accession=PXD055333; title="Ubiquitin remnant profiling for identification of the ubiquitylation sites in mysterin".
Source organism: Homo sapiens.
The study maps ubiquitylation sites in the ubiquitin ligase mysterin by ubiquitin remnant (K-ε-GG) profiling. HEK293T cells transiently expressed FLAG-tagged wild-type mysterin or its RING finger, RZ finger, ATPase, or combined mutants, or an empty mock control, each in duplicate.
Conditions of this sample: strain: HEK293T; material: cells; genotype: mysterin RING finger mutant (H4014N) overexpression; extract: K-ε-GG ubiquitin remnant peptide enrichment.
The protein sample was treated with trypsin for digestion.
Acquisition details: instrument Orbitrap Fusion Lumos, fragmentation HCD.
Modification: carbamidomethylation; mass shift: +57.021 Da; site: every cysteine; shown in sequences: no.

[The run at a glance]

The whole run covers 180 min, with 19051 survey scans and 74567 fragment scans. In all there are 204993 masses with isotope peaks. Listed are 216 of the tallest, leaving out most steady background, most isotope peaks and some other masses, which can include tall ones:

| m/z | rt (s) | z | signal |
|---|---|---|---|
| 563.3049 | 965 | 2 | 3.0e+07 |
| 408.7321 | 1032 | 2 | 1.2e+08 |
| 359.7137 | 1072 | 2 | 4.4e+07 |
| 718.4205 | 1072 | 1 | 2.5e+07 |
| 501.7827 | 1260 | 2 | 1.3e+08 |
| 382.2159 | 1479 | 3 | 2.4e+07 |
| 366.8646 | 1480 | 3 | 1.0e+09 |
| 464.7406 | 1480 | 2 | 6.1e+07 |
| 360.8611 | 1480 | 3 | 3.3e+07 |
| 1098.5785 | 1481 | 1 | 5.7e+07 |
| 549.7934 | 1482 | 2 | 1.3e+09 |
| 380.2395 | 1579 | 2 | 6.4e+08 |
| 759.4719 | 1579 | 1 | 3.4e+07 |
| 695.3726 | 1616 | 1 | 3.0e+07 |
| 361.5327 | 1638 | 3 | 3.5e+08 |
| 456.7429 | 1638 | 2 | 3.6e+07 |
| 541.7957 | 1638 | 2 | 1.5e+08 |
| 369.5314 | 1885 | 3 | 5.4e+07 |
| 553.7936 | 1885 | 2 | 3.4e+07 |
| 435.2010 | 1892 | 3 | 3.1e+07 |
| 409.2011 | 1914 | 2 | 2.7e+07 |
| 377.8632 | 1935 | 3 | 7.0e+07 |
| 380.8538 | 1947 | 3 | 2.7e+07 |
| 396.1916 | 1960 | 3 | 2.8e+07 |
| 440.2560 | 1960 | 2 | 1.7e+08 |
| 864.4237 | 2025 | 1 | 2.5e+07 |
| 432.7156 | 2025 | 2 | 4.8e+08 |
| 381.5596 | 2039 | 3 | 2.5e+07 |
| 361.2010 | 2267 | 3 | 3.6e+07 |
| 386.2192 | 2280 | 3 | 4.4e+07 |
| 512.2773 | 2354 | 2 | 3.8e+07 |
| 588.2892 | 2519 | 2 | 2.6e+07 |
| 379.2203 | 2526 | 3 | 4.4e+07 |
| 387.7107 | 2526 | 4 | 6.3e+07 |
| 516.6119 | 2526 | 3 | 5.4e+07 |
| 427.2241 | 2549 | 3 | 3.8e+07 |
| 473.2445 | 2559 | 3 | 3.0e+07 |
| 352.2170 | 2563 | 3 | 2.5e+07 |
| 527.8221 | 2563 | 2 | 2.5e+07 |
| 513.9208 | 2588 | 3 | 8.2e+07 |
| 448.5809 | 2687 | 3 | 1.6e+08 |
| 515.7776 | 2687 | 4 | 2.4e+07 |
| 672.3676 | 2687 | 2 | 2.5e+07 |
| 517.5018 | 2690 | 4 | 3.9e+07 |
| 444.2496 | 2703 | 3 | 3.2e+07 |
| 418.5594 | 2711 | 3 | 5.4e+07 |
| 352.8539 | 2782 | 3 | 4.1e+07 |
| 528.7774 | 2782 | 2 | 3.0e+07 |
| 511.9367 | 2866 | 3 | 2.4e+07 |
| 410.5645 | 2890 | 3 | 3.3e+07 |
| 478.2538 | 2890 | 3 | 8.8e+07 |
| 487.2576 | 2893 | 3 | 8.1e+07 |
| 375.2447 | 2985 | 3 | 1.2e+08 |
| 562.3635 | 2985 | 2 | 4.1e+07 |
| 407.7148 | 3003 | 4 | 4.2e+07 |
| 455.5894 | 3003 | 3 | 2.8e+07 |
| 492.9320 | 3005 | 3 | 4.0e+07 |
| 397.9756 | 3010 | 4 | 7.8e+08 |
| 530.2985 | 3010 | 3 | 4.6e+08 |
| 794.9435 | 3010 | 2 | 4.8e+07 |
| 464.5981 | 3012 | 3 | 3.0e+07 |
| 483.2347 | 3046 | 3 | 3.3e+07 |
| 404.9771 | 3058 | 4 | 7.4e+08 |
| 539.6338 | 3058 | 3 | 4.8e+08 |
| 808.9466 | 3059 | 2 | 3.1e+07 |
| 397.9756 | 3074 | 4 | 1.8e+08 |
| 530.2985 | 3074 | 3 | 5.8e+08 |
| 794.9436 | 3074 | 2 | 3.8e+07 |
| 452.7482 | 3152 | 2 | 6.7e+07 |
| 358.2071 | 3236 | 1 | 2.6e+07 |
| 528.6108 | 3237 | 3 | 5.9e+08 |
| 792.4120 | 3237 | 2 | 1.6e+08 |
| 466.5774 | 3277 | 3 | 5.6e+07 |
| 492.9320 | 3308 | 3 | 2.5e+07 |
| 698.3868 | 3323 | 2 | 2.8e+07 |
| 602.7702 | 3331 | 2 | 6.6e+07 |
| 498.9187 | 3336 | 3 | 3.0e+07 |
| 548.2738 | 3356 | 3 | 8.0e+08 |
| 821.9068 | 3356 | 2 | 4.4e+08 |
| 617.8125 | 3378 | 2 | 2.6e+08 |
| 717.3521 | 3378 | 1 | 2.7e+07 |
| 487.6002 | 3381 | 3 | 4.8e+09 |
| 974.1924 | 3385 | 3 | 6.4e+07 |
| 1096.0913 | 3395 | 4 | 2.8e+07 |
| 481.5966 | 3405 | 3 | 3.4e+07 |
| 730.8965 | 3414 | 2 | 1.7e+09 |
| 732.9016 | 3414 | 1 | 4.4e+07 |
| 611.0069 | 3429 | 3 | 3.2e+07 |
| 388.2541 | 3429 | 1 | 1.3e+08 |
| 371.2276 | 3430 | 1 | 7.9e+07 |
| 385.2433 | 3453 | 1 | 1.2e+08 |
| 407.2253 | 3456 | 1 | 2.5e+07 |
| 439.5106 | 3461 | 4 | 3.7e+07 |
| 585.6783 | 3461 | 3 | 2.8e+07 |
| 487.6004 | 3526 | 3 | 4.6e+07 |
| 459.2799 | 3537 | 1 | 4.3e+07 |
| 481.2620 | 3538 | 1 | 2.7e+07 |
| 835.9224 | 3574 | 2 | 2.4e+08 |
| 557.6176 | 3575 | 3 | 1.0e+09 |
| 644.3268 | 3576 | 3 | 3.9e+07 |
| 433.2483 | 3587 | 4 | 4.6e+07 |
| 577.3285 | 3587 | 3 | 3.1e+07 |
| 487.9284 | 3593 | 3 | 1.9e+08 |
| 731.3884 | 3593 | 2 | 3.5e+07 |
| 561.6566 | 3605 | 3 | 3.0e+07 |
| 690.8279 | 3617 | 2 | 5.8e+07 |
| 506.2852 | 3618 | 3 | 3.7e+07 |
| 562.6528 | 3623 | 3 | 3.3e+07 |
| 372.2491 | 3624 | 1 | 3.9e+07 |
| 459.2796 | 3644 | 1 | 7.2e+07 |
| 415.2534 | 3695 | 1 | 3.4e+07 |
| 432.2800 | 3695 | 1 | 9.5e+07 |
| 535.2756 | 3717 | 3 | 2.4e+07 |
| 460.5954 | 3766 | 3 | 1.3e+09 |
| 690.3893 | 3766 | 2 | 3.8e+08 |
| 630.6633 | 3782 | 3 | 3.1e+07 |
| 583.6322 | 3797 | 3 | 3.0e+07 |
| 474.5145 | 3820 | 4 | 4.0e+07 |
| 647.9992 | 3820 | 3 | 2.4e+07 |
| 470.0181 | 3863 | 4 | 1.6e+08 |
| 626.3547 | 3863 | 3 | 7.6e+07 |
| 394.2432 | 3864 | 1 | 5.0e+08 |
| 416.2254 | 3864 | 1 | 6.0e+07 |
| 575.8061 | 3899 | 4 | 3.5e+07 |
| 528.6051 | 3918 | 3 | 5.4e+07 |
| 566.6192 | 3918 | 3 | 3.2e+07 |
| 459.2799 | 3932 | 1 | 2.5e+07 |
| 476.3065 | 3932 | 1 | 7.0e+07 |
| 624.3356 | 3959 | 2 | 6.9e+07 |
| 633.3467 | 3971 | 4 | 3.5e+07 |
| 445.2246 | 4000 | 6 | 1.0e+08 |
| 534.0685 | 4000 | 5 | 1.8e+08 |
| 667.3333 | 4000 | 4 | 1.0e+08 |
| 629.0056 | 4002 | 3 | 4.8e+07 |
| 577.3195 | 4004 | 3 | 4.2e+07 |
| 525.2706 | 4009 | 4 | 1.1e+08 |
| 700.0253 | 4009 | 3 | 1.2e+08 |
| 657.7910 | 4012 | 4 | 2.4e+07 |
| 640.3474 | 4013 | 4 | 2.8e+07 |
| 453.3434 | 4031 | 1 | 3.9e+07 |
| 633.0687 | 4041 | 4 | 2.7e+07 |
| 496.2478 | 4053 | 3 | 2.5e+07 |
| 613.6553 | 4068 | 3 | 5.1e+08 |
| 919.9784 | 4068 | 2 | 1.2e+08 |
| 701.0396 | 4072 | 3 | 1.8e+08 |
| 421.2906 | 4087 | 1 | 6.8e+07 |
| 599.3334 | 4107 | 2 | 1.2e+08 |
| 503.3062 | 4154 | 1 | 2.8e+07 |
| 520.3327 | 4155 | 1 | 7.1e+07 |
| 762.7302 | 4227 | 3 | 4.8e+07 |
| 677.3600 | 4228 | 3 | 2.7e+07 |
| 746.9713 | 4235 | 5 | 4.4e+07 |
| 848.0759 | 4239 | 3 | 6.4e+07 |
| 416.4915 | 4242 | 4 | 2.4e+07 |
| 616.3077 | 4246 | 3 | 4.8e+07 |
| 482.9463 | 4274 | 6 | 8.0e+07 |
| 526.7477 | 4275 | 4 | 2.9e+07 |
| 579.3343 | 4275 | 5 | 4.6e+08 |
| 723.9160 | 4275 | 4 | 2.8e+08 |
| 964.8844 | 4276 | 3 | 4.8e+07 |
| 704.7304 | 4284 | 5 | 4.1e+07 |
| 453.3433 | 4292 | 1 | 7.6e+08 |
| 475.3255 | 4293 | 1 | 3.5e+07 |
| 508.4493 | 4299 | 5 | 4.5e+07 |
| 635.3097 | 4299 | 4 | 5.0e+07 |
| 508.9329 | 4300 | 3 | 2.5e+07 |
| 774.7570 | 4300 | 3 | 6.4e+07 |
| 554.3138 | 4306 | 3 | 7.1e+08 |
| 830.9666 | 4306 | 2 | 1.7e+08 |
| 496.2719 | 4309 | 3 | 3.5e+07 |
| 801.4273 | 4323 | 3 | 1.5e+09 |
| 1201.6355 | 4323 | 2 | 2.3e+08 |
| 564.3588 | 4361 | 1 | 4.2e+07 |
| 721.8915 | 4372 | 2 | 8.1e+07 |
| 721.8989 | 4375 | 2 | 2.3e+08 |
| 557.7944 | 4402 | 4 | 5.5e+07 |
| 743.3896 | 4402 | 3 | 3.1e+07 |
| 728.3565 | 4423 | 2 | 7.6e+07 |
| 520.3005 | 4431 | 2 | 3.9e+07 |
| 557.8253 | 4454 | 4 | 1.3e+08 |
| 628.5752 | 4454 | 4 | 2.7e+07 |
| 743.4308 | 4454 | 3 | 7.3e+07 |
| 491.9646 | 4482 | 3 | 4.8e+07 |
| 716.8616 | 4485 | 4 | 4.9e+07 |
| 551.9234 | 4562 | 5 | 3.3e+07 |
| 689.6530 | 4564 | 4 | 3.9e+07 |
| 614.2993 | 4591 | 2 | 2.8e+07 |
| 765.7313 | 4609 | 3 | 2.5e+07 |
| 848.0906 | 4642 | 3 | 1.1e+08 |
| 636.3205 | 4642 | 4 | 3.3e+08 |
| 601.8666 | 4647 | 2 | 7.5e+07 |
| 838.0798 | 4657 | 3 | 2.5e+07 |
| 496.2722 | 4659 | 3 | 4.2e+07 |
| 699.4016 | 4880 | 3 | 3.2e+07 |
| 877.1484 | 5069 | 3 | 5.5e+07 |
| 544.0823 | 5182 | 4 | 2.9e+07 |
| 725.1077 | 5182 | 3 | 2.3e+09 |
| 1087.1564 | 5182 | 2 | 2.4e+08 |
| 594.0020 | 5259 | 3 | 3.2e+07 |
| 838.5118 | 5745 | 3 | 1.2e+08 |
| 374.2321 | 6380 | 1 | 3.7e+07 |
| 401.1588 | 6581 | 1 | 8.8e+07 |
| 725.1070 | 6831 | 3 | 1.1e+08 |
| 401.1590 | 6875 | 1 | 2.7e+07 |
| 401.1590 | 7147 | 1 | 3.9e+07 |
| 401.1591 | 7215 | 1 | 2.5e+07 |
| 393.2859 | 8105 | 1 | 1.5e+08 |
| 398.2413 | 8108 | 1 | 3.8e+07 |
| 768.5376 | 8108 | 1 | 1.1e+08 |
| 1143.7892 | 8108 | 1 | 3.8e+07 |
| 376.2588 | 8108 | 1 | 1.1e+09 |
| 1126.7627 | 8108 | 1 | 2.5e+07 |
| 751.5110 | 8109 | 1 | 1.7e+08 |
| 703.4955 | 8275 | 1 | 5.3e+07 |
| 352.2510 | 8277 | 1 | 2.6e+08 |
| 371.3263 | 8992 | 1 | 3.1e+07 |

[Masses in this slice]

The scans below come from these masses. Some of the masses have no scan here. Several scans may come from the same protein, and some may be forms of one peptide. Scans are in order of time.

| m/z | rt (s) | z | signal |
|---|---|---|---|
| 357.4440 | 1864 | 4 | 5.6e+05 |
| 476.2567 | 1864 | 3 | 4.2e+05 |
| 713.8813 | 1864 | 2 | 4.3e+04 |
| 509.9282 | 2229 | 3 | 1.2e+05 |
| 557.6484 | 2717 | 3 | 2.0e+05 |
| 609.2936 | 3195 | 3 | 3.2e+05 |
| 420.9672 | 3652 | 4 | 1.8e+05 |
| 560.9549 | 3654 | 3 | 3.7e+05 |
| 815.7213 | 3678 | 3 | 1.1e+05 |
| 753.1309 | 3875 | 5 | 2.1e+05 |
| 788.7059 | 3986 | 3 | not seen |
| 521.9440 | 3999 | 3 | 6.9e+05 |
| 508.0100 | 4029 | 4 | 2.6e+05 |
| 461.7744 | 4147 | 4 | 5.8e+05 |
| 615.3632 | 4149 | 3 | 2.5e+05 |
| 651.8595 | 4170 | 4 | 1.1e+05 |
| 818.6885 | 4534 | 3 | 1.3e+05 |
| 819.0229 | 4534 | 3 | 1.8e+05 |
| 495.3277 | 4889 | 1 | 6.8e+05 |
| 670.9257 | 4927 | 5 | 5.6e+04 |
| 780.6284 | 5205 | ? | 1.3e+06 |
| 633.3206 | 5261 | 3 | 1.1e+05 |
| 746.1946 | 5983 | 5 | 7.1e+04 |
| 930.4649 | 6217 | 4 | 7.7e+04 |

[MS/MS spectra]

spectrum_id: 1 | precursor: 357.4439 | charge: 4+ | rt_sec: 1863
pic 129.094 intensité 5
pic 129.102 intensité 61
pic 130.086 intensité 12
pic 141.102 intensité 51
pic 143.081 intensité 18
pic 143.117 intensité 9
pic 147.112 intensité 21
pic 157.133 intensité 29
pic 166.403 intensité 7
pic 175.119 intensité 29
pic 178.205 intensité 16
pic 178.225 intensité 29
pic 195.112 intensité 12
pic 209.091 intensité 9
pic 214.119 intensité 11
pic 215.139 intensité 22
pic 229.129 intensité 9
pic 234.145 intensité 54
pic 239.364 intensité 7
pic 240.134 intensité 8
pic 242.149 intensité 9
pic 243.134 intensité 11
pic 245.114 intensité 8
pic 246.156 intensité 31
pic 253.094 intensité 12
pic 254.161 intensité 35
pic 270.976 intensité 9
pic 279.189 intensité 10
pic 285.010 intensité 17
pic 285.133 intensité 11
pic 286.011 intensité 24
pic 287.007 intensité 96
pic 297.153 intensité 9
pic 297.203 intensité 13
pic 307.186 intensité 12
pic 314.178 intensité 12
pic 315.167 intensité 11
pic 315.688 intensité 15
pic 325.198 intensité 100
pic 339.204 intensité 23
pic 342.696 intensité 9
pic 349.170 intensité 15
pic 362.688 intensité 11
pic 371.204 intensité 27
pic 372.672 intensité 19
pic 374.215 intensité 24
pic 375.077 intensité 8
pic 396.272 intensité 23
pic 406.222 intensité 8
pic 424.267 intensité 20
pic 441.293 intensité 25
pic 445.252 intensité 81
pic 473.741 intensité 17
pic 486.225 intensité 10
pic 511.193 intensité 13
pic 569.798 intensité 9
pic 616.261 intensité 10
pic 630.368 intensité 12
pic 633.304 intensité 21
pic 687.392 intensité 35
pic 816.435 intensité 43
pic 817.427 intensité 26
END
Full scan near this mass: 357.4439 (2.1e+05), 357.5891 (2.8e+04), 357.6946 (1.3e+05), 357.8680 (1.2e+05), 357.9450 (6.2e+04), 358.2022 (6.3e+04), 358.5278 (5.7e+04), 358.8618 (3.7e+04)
Best candidate: RPAVK[+114.0429]QFHDSK [confident, 99%]
From: Large ribosomal subunit protein eL20 (RPL18A, Q02543)
Interpreted peaks:
ion	m/z
b3	325.198
y1-H2O	129.102
y2	234.145
b2	254.161
a4	396.272
y1	147.112
y5	633.304
b4	424.267
y6-NH3++	372.672
y3	349.170
a3	297.203
y1-NH3	130.086
b3-H2O	307.186
y4	486.225

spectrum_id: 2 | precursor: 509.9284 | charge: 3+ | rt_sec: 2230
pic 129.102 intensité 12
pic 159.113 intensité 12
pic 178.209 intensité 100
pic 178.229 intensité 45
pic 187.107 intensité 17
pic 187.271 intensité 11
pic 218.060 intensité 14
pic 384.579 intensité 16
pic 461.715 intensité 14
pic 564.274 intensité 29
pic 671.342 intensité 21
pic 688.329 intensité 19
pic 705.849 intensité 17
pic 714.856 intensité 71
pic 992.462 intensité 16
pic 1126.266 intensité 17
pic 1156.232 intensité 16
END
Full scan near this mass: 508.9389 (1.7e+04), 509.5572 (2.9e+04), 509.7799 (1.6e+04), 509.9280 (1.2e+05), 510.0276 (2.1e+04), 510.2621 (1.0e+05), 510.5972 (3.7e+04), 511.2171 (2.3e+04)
Best candidate: VSTLHCK[+114.0429]ADNIR [fairly confident, 90%]
From: Protein MMS22-like (MMS22L, Q6ZRQ5)
Interpreted peaks:
ion	m/z
y11++	714.856
y8++	564.274
y10++	671.342
b2	187.107
y11-H2O++	705.849
a2	159.113

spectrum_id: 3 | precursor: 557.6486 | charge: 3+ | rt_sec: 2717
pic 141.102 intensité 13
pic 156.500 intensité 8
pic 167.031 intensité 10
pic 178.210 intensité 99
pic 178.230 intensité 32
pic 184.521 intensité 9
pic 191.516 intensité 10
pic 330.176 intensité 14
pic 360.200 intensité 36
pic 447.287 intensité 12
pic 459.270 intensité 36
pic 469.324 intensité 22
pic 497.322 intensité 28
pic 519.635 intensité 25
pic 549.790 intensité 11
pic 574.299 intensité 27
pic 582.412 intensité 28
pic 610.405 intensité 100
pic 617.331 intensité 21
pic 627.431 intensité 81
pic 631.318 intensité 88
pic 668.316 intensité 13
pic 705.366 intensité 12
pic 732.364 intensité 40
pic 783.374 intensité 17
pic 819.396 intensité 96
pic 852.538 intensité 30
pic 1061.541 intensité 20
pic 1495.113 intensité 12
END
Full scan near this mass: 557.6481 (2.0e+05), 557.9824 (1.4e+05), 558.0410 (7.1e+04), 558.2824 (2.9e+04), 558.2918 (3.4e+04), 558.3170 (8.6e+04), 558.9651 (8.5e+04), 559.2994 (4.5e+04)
Best candidate: RLQVLK[+114.0429]STGDVAGGR [confident, 99%]
From: Dipeptidyl peptidase 3 (DPP3, Q9NY33)
Interpreted peaks:
ion	m/z
b5	610.405
y9	819.396
y7	631.318
y8	732.364
y4	360.200
y5	459.270
b6	852.538
a5	582.412
b4	497.322
y6	574.299
a4	469.324
y10	1061.541
K[+114.0429]S internal	330.176

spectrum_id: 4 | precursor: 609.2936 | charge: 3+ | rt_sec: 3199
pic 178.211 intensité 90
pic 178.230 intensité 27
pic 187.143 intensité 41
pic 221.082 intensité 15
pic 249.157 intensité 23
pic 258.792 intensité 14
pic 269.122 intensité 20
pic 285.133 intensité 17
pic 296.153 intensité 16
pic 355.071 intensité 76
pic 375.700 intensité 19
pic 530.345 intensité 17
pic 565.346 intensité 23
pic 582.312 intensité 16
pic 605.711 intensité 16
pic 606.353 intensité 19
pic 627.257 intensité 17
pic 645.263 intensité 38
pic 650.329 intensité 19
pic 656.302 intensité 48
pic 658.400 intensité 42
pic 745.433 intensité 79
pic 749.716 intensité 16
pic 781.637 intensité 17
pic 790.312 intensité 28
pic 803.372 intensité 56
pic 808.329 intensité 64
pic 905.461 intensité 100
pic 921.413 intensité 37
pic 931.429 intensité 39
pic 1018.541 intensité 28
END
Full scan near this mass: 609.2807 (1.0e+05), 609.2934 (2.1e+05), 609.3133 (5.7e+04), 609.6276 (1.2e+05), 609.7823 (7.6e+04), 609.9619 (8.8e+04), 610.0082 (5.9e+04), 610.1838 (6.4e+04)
Best candidate: HFSGESYLCSGALK[+114.0429]R [confident, 99%]
From: Protein MMS22-like (MMS22L, Q6ZRQ5)
Interpreted peaks:
ion	m/z
y7	905.461
y6	745.433
b7	808.329
y5	658.400
b6	645.263
b8	921.413
y8	1018.541
b7-H2O	790.312
b6-H2O	627.257
b2	285.133
y3	530.345
y9-H2O++	582.312

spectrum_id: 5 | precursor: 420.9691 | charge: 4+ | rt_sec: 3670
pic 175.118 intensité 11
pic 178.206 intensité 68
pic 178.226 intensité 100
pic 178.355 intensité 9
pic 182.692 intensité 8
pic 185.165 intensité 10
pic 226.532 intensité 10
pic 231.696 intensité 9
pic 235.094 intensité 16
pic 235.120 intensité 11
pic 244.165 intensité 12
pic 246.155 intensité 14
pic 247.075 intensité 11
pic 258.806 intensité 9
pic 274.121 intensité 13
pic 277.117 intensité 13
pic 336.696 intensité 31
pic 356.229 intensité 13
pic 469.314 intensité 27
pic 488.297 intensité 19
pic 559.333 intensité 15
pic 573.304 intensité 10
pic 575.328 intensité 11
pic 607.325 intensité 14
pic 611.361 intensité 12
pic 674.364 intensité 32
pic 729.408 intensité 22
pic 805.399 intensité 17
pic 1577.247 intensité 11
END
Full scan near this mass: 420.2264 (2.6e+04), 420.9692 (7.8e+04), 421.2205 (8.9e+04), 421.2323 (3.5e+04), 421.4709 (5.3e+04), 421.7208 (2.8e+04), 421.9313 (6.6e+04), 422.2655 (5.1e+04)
Best candidate: KVQIFEMMDAK[+114.0429]AR [confident, 99%]
From: Serine/threonine-protein kinase Nek6 (NEK6, Q9HC98)
Interpreted peaks:
ion	m/z
y5	674.364
b4	469.314
y3	488.297
y6	805.399
y4	559.333
y2	246.155
b3	356.229
y1	175.118

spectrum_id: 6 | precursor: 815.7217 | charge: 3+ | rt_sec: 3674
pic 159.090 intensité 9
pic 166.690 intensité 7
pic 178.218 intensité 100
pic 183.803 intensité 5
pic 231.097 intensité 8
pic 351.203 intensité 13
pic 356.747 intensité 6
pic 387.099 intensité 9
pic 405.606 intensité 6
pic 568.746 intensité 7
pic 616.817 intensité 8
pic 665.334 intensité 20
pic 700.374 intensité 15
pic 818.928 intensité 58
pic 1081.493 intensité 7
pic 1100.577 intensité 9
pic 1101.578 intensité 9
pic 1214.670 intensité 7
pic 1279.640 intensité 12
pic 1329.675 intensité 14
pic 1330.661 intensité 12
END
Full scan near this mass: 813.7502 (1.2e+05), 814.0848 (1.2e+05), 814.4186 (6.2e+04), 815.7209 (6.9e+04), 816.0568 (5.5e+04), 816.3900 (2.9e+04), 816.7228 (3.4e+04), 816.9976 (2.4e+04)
Best candidate: IEQCDYPPLPGEHYSEK[+114.0429]LR [tentative, 60%]
From: Serine/threonine-protein kinase Nek6 (NEK6, Q9HC98), if the peptide is right
Interpreted peaks:
ion	m/z
y13++	818.928
y10++	665.334
y10	1329.675

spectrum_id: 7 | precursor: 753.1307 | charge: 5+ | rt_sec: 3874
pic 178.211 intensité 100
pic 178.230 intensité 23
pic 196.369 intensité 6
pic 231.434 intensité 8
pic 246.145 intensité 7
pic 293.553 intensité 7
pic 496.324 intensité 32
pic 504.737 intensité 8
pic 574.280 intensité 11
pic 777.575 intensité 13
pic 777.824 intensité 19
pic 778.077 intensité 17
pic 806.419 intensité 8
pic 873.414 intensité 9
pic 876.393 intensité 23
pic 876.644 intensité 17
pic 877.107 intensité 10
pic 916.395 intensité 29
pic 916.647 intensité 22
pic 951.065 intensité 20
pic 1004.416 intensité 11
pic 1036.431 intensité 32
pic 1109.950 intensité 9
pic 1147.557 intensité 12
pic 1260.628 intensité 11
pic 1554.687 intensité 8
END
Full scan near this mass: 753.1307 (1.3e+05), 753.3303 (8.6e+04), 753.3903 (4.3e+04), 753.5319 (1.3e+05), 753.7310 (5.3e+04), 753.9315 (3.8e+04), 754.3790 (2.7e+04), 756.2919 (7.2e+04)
Best candidate: unidentified

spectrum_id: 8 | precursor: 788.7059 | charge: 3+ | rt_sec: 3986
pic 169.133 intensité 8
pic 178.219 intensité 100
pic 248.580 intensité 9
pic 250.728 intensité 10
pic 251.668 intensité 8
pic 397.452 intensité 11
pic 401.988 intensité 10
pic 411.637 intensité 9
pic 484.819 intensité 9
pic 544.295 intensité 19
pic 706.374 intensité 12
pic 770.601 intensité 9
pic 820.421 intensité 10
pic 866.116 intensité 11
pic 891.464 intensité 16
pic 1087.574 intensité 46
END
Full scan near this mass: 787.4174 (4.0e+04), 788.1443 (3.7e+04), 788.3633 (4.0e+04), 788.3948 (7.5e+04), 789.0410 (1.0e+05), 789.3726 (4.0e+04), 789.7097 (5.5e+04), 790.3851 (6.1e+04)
Best candidate: LDSK[+114.0429]ESCEDVPVANPVSEFK [tentative, 60%]
From: Serine/threonine-protein kinase Nek4 (NEK4, P51957), if the peptide is right
Interpreted peaks:
ion	m/z
y10	1087.574
y10++	544.295
y8	891.464
y6	706.374
y7	820.421

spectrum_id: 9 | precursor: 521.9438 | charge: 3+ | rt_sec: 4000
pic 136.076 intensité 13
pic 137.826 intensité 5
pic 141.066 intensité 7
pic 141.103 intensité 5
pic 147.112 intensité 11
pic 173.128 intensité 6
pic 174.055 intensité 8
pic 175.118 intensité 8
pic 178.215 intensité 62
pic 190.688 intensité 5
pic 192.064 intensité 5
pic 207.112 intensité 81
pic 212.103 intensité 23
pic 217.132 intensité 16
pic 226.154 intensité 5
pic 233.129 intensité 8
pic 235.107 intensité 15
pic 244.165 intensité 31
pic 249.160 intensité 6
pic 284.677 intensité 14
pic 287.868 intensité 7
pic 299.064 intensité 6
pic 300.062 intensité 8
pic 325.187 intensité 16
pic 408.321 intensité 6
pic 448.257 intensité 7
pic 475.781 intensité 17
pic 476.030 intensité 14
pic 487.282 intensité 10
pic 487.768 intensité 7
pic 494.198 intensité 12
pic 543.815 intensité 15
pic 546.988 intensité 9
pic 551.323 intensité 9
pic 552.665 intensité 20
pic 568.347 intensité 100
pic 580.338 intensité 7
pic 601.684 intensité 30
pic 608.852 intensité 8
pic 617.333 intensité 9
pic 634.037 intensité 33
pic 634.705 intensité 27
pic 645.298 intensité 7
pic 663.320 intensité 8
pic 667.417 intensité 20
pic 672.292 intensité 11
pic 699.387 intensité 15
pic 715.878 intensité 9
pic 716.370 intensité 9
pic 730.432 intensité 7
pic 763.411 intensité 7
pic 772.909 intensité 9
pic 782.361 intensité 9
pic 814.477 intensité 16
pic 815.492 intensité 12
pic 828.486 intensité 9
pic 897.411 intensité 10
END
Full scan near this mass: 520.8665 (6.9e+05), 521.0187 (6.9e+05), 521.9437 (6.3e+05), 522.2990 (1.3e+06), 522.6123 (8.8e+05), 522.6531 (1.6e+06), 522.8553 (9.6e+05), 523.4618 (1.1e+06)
Best candidate: SFGDTK[+114.0429]FVPNLPK [confident, 99%]
From: Dipeptidyl peptidase 3 (DPP3, Q9NY33)
Interpreted peaks:
ion	m/z
y5	568.347
a2	207.112
y2	244.165
y6	667.417
y7	814.477
PNL internal	325.187
b2	235.107
y5++	284.677
y1	147.112
b7	897.411
y5-NH3	551.323
y2-H2O	226.154

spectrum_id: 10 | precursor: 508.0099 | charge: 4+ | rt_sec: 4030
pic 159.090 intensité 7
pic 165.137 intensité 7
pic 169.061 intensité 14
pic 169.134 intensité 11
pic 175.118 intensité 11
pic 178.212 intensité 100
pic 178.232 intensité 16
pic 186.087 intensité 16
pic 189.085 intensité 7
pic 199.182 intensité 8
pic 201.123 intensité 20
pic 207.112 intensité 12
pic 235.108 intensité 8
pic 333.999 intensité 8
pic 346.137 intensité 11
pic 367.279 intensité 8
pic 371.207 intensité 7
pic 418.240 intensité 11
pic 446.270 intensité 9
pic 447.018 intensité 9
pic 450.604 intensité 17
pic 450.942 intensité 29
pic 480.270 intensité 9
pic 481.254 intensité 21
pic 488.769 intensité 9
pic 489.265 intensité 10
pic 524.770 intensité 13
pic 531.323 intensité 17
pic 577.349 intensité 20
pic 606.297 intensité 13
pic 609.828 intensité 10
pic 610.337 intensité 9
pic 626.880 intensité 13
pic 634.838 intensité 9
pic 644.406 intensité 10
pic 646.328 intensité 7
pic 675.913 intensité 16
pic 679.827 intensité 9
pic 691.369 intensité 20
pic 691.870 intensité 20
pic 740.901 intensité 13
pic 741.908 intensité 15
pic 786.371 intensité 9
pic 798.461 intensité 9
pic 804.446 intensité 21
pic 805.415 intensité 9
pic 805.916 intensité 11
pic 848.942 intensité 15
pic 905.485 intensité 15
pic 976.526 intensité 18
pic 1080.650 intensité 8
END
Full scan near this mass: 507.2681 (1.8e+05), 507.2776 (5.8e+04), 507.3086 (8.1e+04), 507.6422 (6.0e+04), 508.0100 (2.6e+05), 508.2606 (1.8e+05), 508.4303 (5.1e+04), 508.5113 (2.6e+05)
Best candidate: GQFSEVYK[+114.0429]ATCLLDRK [confident, 99%]
From: Serine/threonine-protein kinase Nek6 (NEK6, Q9HC98)
Interpreted peaks:
ion	m/z
y6	804.446
y10++ iso1	691.870
y10++	691.369
y8	976.526
y4	531.323
b2	186.087
y13++	848.942
y7	905.485
b2-NH3	169.061
y11++	740.901
y12++ iso1	805.916
y3	418.240
y9++	609.828
y5	644.406
y8++	488.769
y12++	805.415

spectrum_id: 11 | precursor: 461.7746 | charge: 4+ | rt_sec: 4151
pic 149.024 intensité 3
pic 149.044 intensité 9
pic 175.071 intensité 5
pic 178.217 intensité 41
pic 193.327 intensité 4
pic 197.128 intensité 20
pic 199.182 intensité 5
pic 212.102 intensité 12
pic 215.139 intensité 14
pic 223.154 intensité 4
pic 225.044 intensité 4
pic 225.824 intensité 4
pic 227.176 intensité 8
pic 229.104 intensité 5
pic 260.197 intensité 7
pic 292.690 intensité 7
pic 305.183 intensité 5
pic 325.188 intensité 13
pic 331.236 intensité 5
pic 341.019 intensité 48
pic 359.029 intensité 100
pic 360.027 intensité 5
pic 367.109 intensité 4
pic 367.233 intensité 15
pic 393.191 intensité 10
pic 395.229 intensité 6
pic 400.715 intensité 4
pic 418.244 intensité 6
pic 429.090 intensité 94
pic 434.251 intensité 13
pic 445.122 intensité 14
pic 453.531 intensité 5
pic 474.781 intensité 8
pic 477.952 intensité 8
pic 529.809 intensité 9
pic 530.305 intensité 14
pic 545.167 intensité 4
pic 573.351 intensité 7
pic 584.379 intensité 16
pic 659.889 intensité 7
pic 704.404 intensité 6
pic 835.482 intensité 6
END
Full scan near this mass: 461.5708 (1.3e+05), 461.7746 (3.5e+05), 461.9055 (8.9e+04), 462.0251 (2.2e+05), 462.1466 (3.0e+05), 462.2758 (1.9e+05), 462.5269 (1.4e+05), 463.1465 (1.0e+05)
Best candidate: EIGLLK[+114.0429]QLNHPNIIK [fairly confident, 90%]
From: Serine/threonine-protein kinase Nek6 (NEK6, Q9HC98)
Interpreted peaks:
ion	m/z
y5	584.379
y9-NH3++	530.305
a2	215.139
y8++	474.781
y11+++	477.952
y2	260.197
y10++	659.889
y5++	292.690
y6-NH3	704.404
b4-H2O	395.229
y7++	418.244
y7	835.482

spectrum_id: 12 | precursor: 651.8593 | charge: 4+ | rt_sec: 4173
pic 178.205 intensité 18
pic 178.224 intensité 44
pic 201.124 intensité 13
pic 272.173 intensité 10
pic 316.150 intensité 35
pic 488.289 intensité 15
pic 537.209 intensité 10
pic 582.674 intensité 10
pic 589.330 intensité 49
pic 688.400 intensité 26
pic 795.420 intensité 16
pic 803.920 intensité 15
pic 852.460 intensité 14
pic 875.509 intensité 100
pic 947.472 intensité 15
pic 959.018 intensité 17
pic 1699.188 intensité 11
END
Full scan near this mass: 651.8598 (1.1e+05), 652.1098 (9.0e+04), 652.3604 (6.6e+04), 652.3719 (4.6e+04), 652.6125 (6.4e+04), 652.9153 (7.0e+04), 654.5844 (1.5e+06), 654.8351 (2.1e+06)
Best candidate: YIK[+114.0429]DKYPNLQVIGGNVVTAAQAK [doubtful, 35%] / YIKDK[+114.0429]YPNLQVIGGNVVTAAQAK [doubtful, 25%]
From: Inosine-5'-monophosphate dehydrogenase 2 (IMPDH2, P12268), if the peptide is right
Interpreted peaks, taking the likeliest candidate:
ion	m/z
y6	589.330
y7	688.400
b16++	959.018
y5	488.289
b14++	852.460
y2-NH3	201.124

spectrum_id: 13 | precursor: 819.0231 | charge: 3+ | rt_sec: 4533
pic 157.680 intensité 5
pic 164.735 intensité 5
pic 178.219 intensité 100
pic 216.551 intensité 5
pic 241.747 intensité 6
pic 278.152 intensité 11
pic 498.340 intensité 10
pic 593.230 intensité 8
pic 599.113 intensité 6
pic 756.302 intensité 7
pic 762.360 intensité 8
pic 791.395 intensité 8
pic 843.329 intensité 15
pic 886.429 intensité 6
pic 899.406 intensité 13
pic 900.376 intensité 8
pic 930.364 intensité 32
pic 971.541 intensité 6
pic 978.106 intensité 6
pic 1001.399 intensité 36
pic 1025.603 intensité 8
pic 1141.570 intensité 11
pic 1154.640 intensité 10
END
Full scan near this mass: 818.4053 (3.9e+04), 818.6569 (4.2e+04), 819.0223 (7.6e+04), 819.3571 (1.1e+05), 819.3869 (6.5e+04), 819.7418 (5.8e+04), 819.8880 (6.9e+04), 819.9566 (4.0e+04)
Best candidate: SGETWDSK[+114.0429]FSTIASSYEECR with an M+1 precursor [fairly confident, 90%]
From: Dipeptidyl peptidase 3 (DPP3, Q9NY33)
Interpreted peaks:
ion	m/z
y8	1001.399
y7	930.364
y6	843.329
y4	593.230
y5	756.302

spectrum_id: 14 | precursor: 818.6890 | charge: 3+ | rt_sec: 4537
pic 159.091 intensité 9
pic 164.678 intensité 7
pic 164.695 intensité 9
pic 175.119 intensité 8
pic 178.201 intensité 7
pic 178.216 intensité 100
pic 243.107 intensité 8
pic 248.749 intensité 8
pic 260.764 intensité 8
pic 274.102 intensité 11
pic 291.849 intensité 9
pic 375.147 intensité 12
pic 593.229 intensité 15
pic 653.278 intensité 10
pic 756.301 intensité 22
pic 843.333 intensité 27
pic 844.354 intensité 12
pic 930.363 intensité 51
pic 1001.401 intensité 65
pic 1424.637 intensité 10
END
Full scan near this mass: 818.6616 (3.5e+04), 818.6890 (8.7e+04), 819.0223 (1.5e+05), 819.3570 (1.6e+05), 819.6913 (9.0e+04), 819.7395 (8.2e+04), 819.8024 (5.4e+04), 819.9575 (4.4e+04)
Best candidate: SGETWDSK[+114.0429]FSTIASSYEECR [fairly confident, 90%]
From: Dipeptidyl peptidase 3 (DPP3, Q9NY33)
Interpreted peaks:
ion	m/z
y8	1001.401
y7	930.363
y6	843.333
y5	756.301
y4	593.229
b4	375.147
b3	274.102
Imm-W	159.091
y1	175.119

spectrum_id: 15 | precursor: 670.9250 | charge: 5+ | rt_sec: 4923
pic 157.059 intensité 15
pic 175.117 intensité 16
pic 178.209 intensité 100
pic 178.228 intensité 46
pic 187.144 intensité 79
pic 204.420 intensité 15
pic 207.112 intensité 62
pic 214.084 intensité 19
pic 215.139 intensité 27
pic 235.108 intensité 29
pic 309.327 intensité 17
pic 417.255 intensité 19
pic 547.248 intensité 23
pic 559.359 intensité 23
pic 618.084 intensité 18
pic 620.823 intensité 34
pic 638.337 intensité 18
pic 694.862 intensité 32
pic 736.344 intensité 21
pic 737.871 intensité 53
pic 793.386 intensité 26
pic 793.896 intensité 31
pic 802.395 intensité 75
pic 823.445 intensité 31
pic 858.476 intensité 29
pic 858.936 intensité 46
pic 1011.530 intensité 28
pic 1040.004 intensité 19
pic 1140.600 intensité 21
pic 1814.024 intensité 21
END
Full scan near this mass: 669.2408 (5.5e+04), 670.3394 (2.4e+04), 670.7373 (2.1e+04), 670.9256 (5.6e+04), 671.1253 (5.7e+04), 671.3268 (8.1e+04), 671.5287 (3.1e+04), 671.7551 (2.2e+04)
Best candidate: AYAANSHQGQMLAQYIESFTQGSIEAHK[+114.0429]R [fairly confident, 90%]
From: Dipeptidyl peptidase 3 (DPP3, Q9NY33)
Interpreted peaks:
ion	m/z
y13++	802.395
a2	207.112
y12++	737.871
y14++	858.936
y10++	620.823
b2	235.108
y8	1011.530
y13-H2O++	793.386
b14++	736.344
y2	417.255
y17++	1040.004
y1	175.117

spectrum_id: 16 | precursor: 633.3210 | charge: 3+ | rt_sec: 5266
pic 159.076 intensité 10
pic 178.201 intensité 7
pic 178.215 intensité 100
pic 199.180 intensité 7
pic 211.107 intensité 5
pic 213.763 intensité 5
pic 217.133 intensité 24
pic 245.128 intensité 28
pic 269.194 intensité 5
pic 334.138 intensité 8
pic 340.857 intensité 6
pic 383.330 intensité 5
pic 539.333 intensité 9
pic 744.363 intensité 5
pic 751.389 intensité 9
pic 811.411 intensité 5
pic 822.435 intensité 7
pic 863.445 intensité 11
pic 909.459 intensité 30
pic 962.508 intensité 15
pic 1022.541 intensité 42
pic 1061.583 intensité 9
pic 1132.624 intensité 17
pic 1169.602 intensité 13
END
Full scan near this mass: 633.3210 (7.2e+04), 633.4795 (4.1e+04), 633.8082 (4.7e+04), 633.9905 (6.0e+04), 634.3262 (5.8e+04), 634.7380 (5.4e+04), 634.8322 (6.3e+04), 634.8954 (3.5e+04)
Best candidate: GEFEGFVAVVNK[+114.0429]AMSAK [leaning, 70%] / GEFEGFVAVVNKAMSAK[+114.0429] [doubtful, 20%]
From: Dipeptidyl peptidase 3 (DPP3, Q9NY33)
Interpreted peaks, taking the likeliest candidate:
ion	m/z
y5-H2O++	245.128
y10	1132.624
y8	962.508
y7	863.445
a2	159.076
y9	1061.583
b3	334.138

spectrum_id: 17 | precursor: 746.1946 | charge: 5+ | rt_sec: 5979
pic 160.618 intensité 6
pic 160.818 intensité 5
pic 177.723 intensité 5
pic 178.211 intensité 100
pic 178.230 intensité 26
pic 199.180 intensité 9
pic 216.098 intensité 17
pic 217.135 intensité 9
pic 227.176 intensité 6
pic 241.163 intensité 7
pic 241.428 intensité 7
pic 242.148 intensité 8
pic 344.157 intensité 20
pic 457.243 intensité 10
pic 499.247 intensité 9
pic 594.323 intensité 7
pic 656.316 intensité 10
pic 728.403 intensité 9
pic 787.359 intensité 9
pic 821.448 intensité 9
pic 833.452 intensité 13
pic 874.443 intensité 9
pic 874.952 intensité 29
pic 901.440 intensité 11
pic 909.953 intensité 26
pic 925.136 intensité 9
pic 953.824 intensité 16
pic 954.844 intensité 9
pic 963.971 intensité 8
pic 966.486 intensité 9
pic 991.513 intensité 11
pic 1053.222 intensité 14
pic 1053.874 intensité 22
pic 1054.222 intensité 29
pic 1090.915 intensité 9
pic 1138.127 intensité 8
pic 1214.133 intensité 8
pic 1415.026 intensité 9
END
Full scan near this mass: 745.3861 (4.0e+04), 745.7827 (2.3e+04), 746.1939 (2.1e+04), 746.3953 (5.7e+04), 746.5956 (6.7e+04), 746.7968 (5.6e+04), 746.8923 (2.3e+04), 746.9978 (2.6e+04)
Best candidate: SQQIIGQLSSLHNIYLIASIDHLNAPLMWDHAK [fairly confident, 90%]
From: Origin recognition complex subunit 2 (ORC2, Q13416)
Interpreted peaks:
ion	m/z
y16++	909.953
b3	344.157
b2	216.098
y25+++	953.824
y28+++	1053.222
y16-NH3++	901.440
y26+++	991.513
y5	656.316
b4	457.243
y15++	874.443
y6	787.359
y8++	499.247
y29+++	1090.915
y17++	966.486

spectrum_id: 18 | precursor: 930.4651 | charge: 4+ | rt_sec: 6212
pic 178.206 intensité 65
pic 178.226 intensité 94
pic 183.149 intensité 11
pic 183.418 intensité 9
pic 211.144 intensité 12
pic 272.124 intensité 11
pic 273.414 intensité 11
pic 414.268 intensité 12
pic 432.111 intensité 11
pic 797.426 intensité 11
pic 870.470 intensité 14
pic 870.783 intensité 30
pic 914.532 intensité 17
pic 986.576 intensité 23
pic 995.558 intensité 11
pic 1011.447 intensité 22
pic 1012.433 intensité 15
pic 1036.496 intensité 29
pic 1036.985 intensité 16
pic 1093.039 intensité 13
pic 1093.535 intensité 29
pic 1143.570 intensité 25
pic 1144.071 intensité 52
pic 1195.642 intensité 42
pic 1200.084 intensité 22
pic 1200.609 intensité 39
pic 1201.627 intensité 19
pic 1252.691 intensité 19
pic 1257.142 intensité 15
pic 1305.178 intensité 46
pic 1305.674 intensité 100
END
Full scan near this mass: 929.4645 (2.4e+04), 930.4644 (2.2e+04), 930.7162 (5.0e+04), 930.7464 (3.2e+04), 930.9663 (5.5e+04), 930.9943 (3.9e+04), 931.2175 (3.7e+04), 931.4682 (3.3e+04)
Best candidate: TNFDYLQEVPILTLDVNEDFK[+114.0429]DKYESLVEK [doubtful, 35%] / TNFDYLQEVPILTLDVNEDFKDKYESLVEK[+114.0429] [doubtful, 15%] / TNFDYLQEVPILTLDVNEDFKDK[+114.0429]YESLVEK [doubtful, 10%]
From: Deoxycytidine kinase (DCK, P27707), if the peptide is right
Interpreted peaks, taking the likeliest candidate:
ion	m/z
y21++ iso1	1305.674
y18++ iso1	1144.071
y21++	1305.178
y9-NH3	1093.535
y16++	1036.496
y18++	1143.570
b8	1011.447
y17++	1093.039
y8	995.558

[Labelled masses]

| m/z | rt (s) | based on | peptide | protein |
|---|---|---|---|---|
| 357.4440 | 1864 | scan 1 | RPAVK[+114.0429]QFHDSK | RPL18A |
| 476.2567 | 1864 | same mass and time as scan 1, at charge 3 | RPAVK[+114.0429]QFHDSK | RPL18A |
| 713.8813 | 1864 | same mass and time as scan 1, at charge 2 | RPAVK[+114.0429]QFHDSK | RPL18A |
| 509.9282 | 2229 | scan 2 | VSTLHCK[+114.0429]ADNIR | MMS22L |
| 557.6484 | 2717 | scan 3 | RLQVLK[+114.0429]STGDVAGGR | DPP3 |
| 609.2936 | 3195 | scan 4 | HFSGESYLCSGALK[+114.0429]R | MMS22L |
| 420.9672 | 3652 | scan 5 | KVQIFEMMDAK[+114.0429]AR | NEK6 |
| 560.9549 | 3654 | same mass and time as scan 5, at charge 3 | KVQIFEMMDAK[+114.0429]AR | NEK6 |
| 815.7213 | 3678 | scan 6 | IEQCDYPPLPGEHYSEK[+114.0429]LR (uncertain) | NEK6, if the peptide is right |
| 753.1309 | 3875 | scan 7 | unknown | - |
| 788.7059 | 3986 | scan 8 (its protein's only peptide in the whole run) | LDSK[+114.0429]ESCEDVPVANPVSEFK (uncertain) | NEK4, if the peptide is right (rests on one peptide) |
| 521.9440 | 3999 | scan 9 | SFGDTK[+114.0429]FVPNLPK | DPP3 |
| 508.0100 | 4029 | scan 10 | GQFSEVYK[+114.0429]ATCLLDRK | NEK6 |
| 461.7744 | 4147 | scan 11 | EIGLLK[+114.0429]QLNHPNIIK | NEK6 |
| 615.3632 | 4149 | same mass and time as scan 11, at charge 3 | EIGLLK[+114.0429]QLNHPNIIK | NEK6 |
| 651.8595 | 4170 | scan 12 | YIK[+114.0429]DKYPNLQVIGGNVVTAAQAK (only a guess) | IMPDH2, if the peptide is right |
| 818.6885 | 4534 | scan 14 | SGETWDSK[+114.0429]FSTIASSYEECR | DPP3 |
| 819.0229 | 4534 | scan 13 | SGETWDSK[+114.0429]FSTIASSYEECR with an M+1 precursor | DPP3 |
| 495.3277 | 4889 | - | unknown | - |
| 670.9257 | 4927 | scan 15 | AYAANSHQGQMLAQYIESFTQGSIEAHK[+114.0429]R | DPP3 |
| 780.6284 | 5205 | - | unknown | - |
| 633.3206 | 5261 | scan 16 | GEFEGFVAVVNK[+114.0429]AMSAK (site uncertain) | DPP3 |
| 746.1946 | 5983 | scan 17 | SQQIIGQLSSLHNIYLIASIDHLNAPLMWDHAK | ORC2 |
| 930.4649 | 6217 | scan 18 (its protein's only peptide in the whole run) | TNFDYLQEVPILTLDVNEDFK[+114.0429]DKYESLVEK (only a guess) | DCK, if the peptide is right (rests on one peptide) |

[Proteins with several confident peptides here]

- Scans 2 and 4: 2 peptides of Protein MMS22-like (MMS22L, Q6ZRQ5). These scans cover residues 41-55 and 116-127 of its 1243 residues.
- Scans 3, 9, 13, 14, 15 and 16: 5 peptides of Dipeptidyl peptidase 3 (DPP3, Q9NY33). These scans cover residues 108-120, 267-295, 326-342, 491-510 and 624-638 of its 737 residues.
- Scans 5, 10 and 11: 3 peptides of Serine/threonine-protein kinase Nek6 (NEK6, Q9HC98). These scans cover residues 54-69, 75-87 and 93-107 of its 313 residues. Scan 6 may belong here too.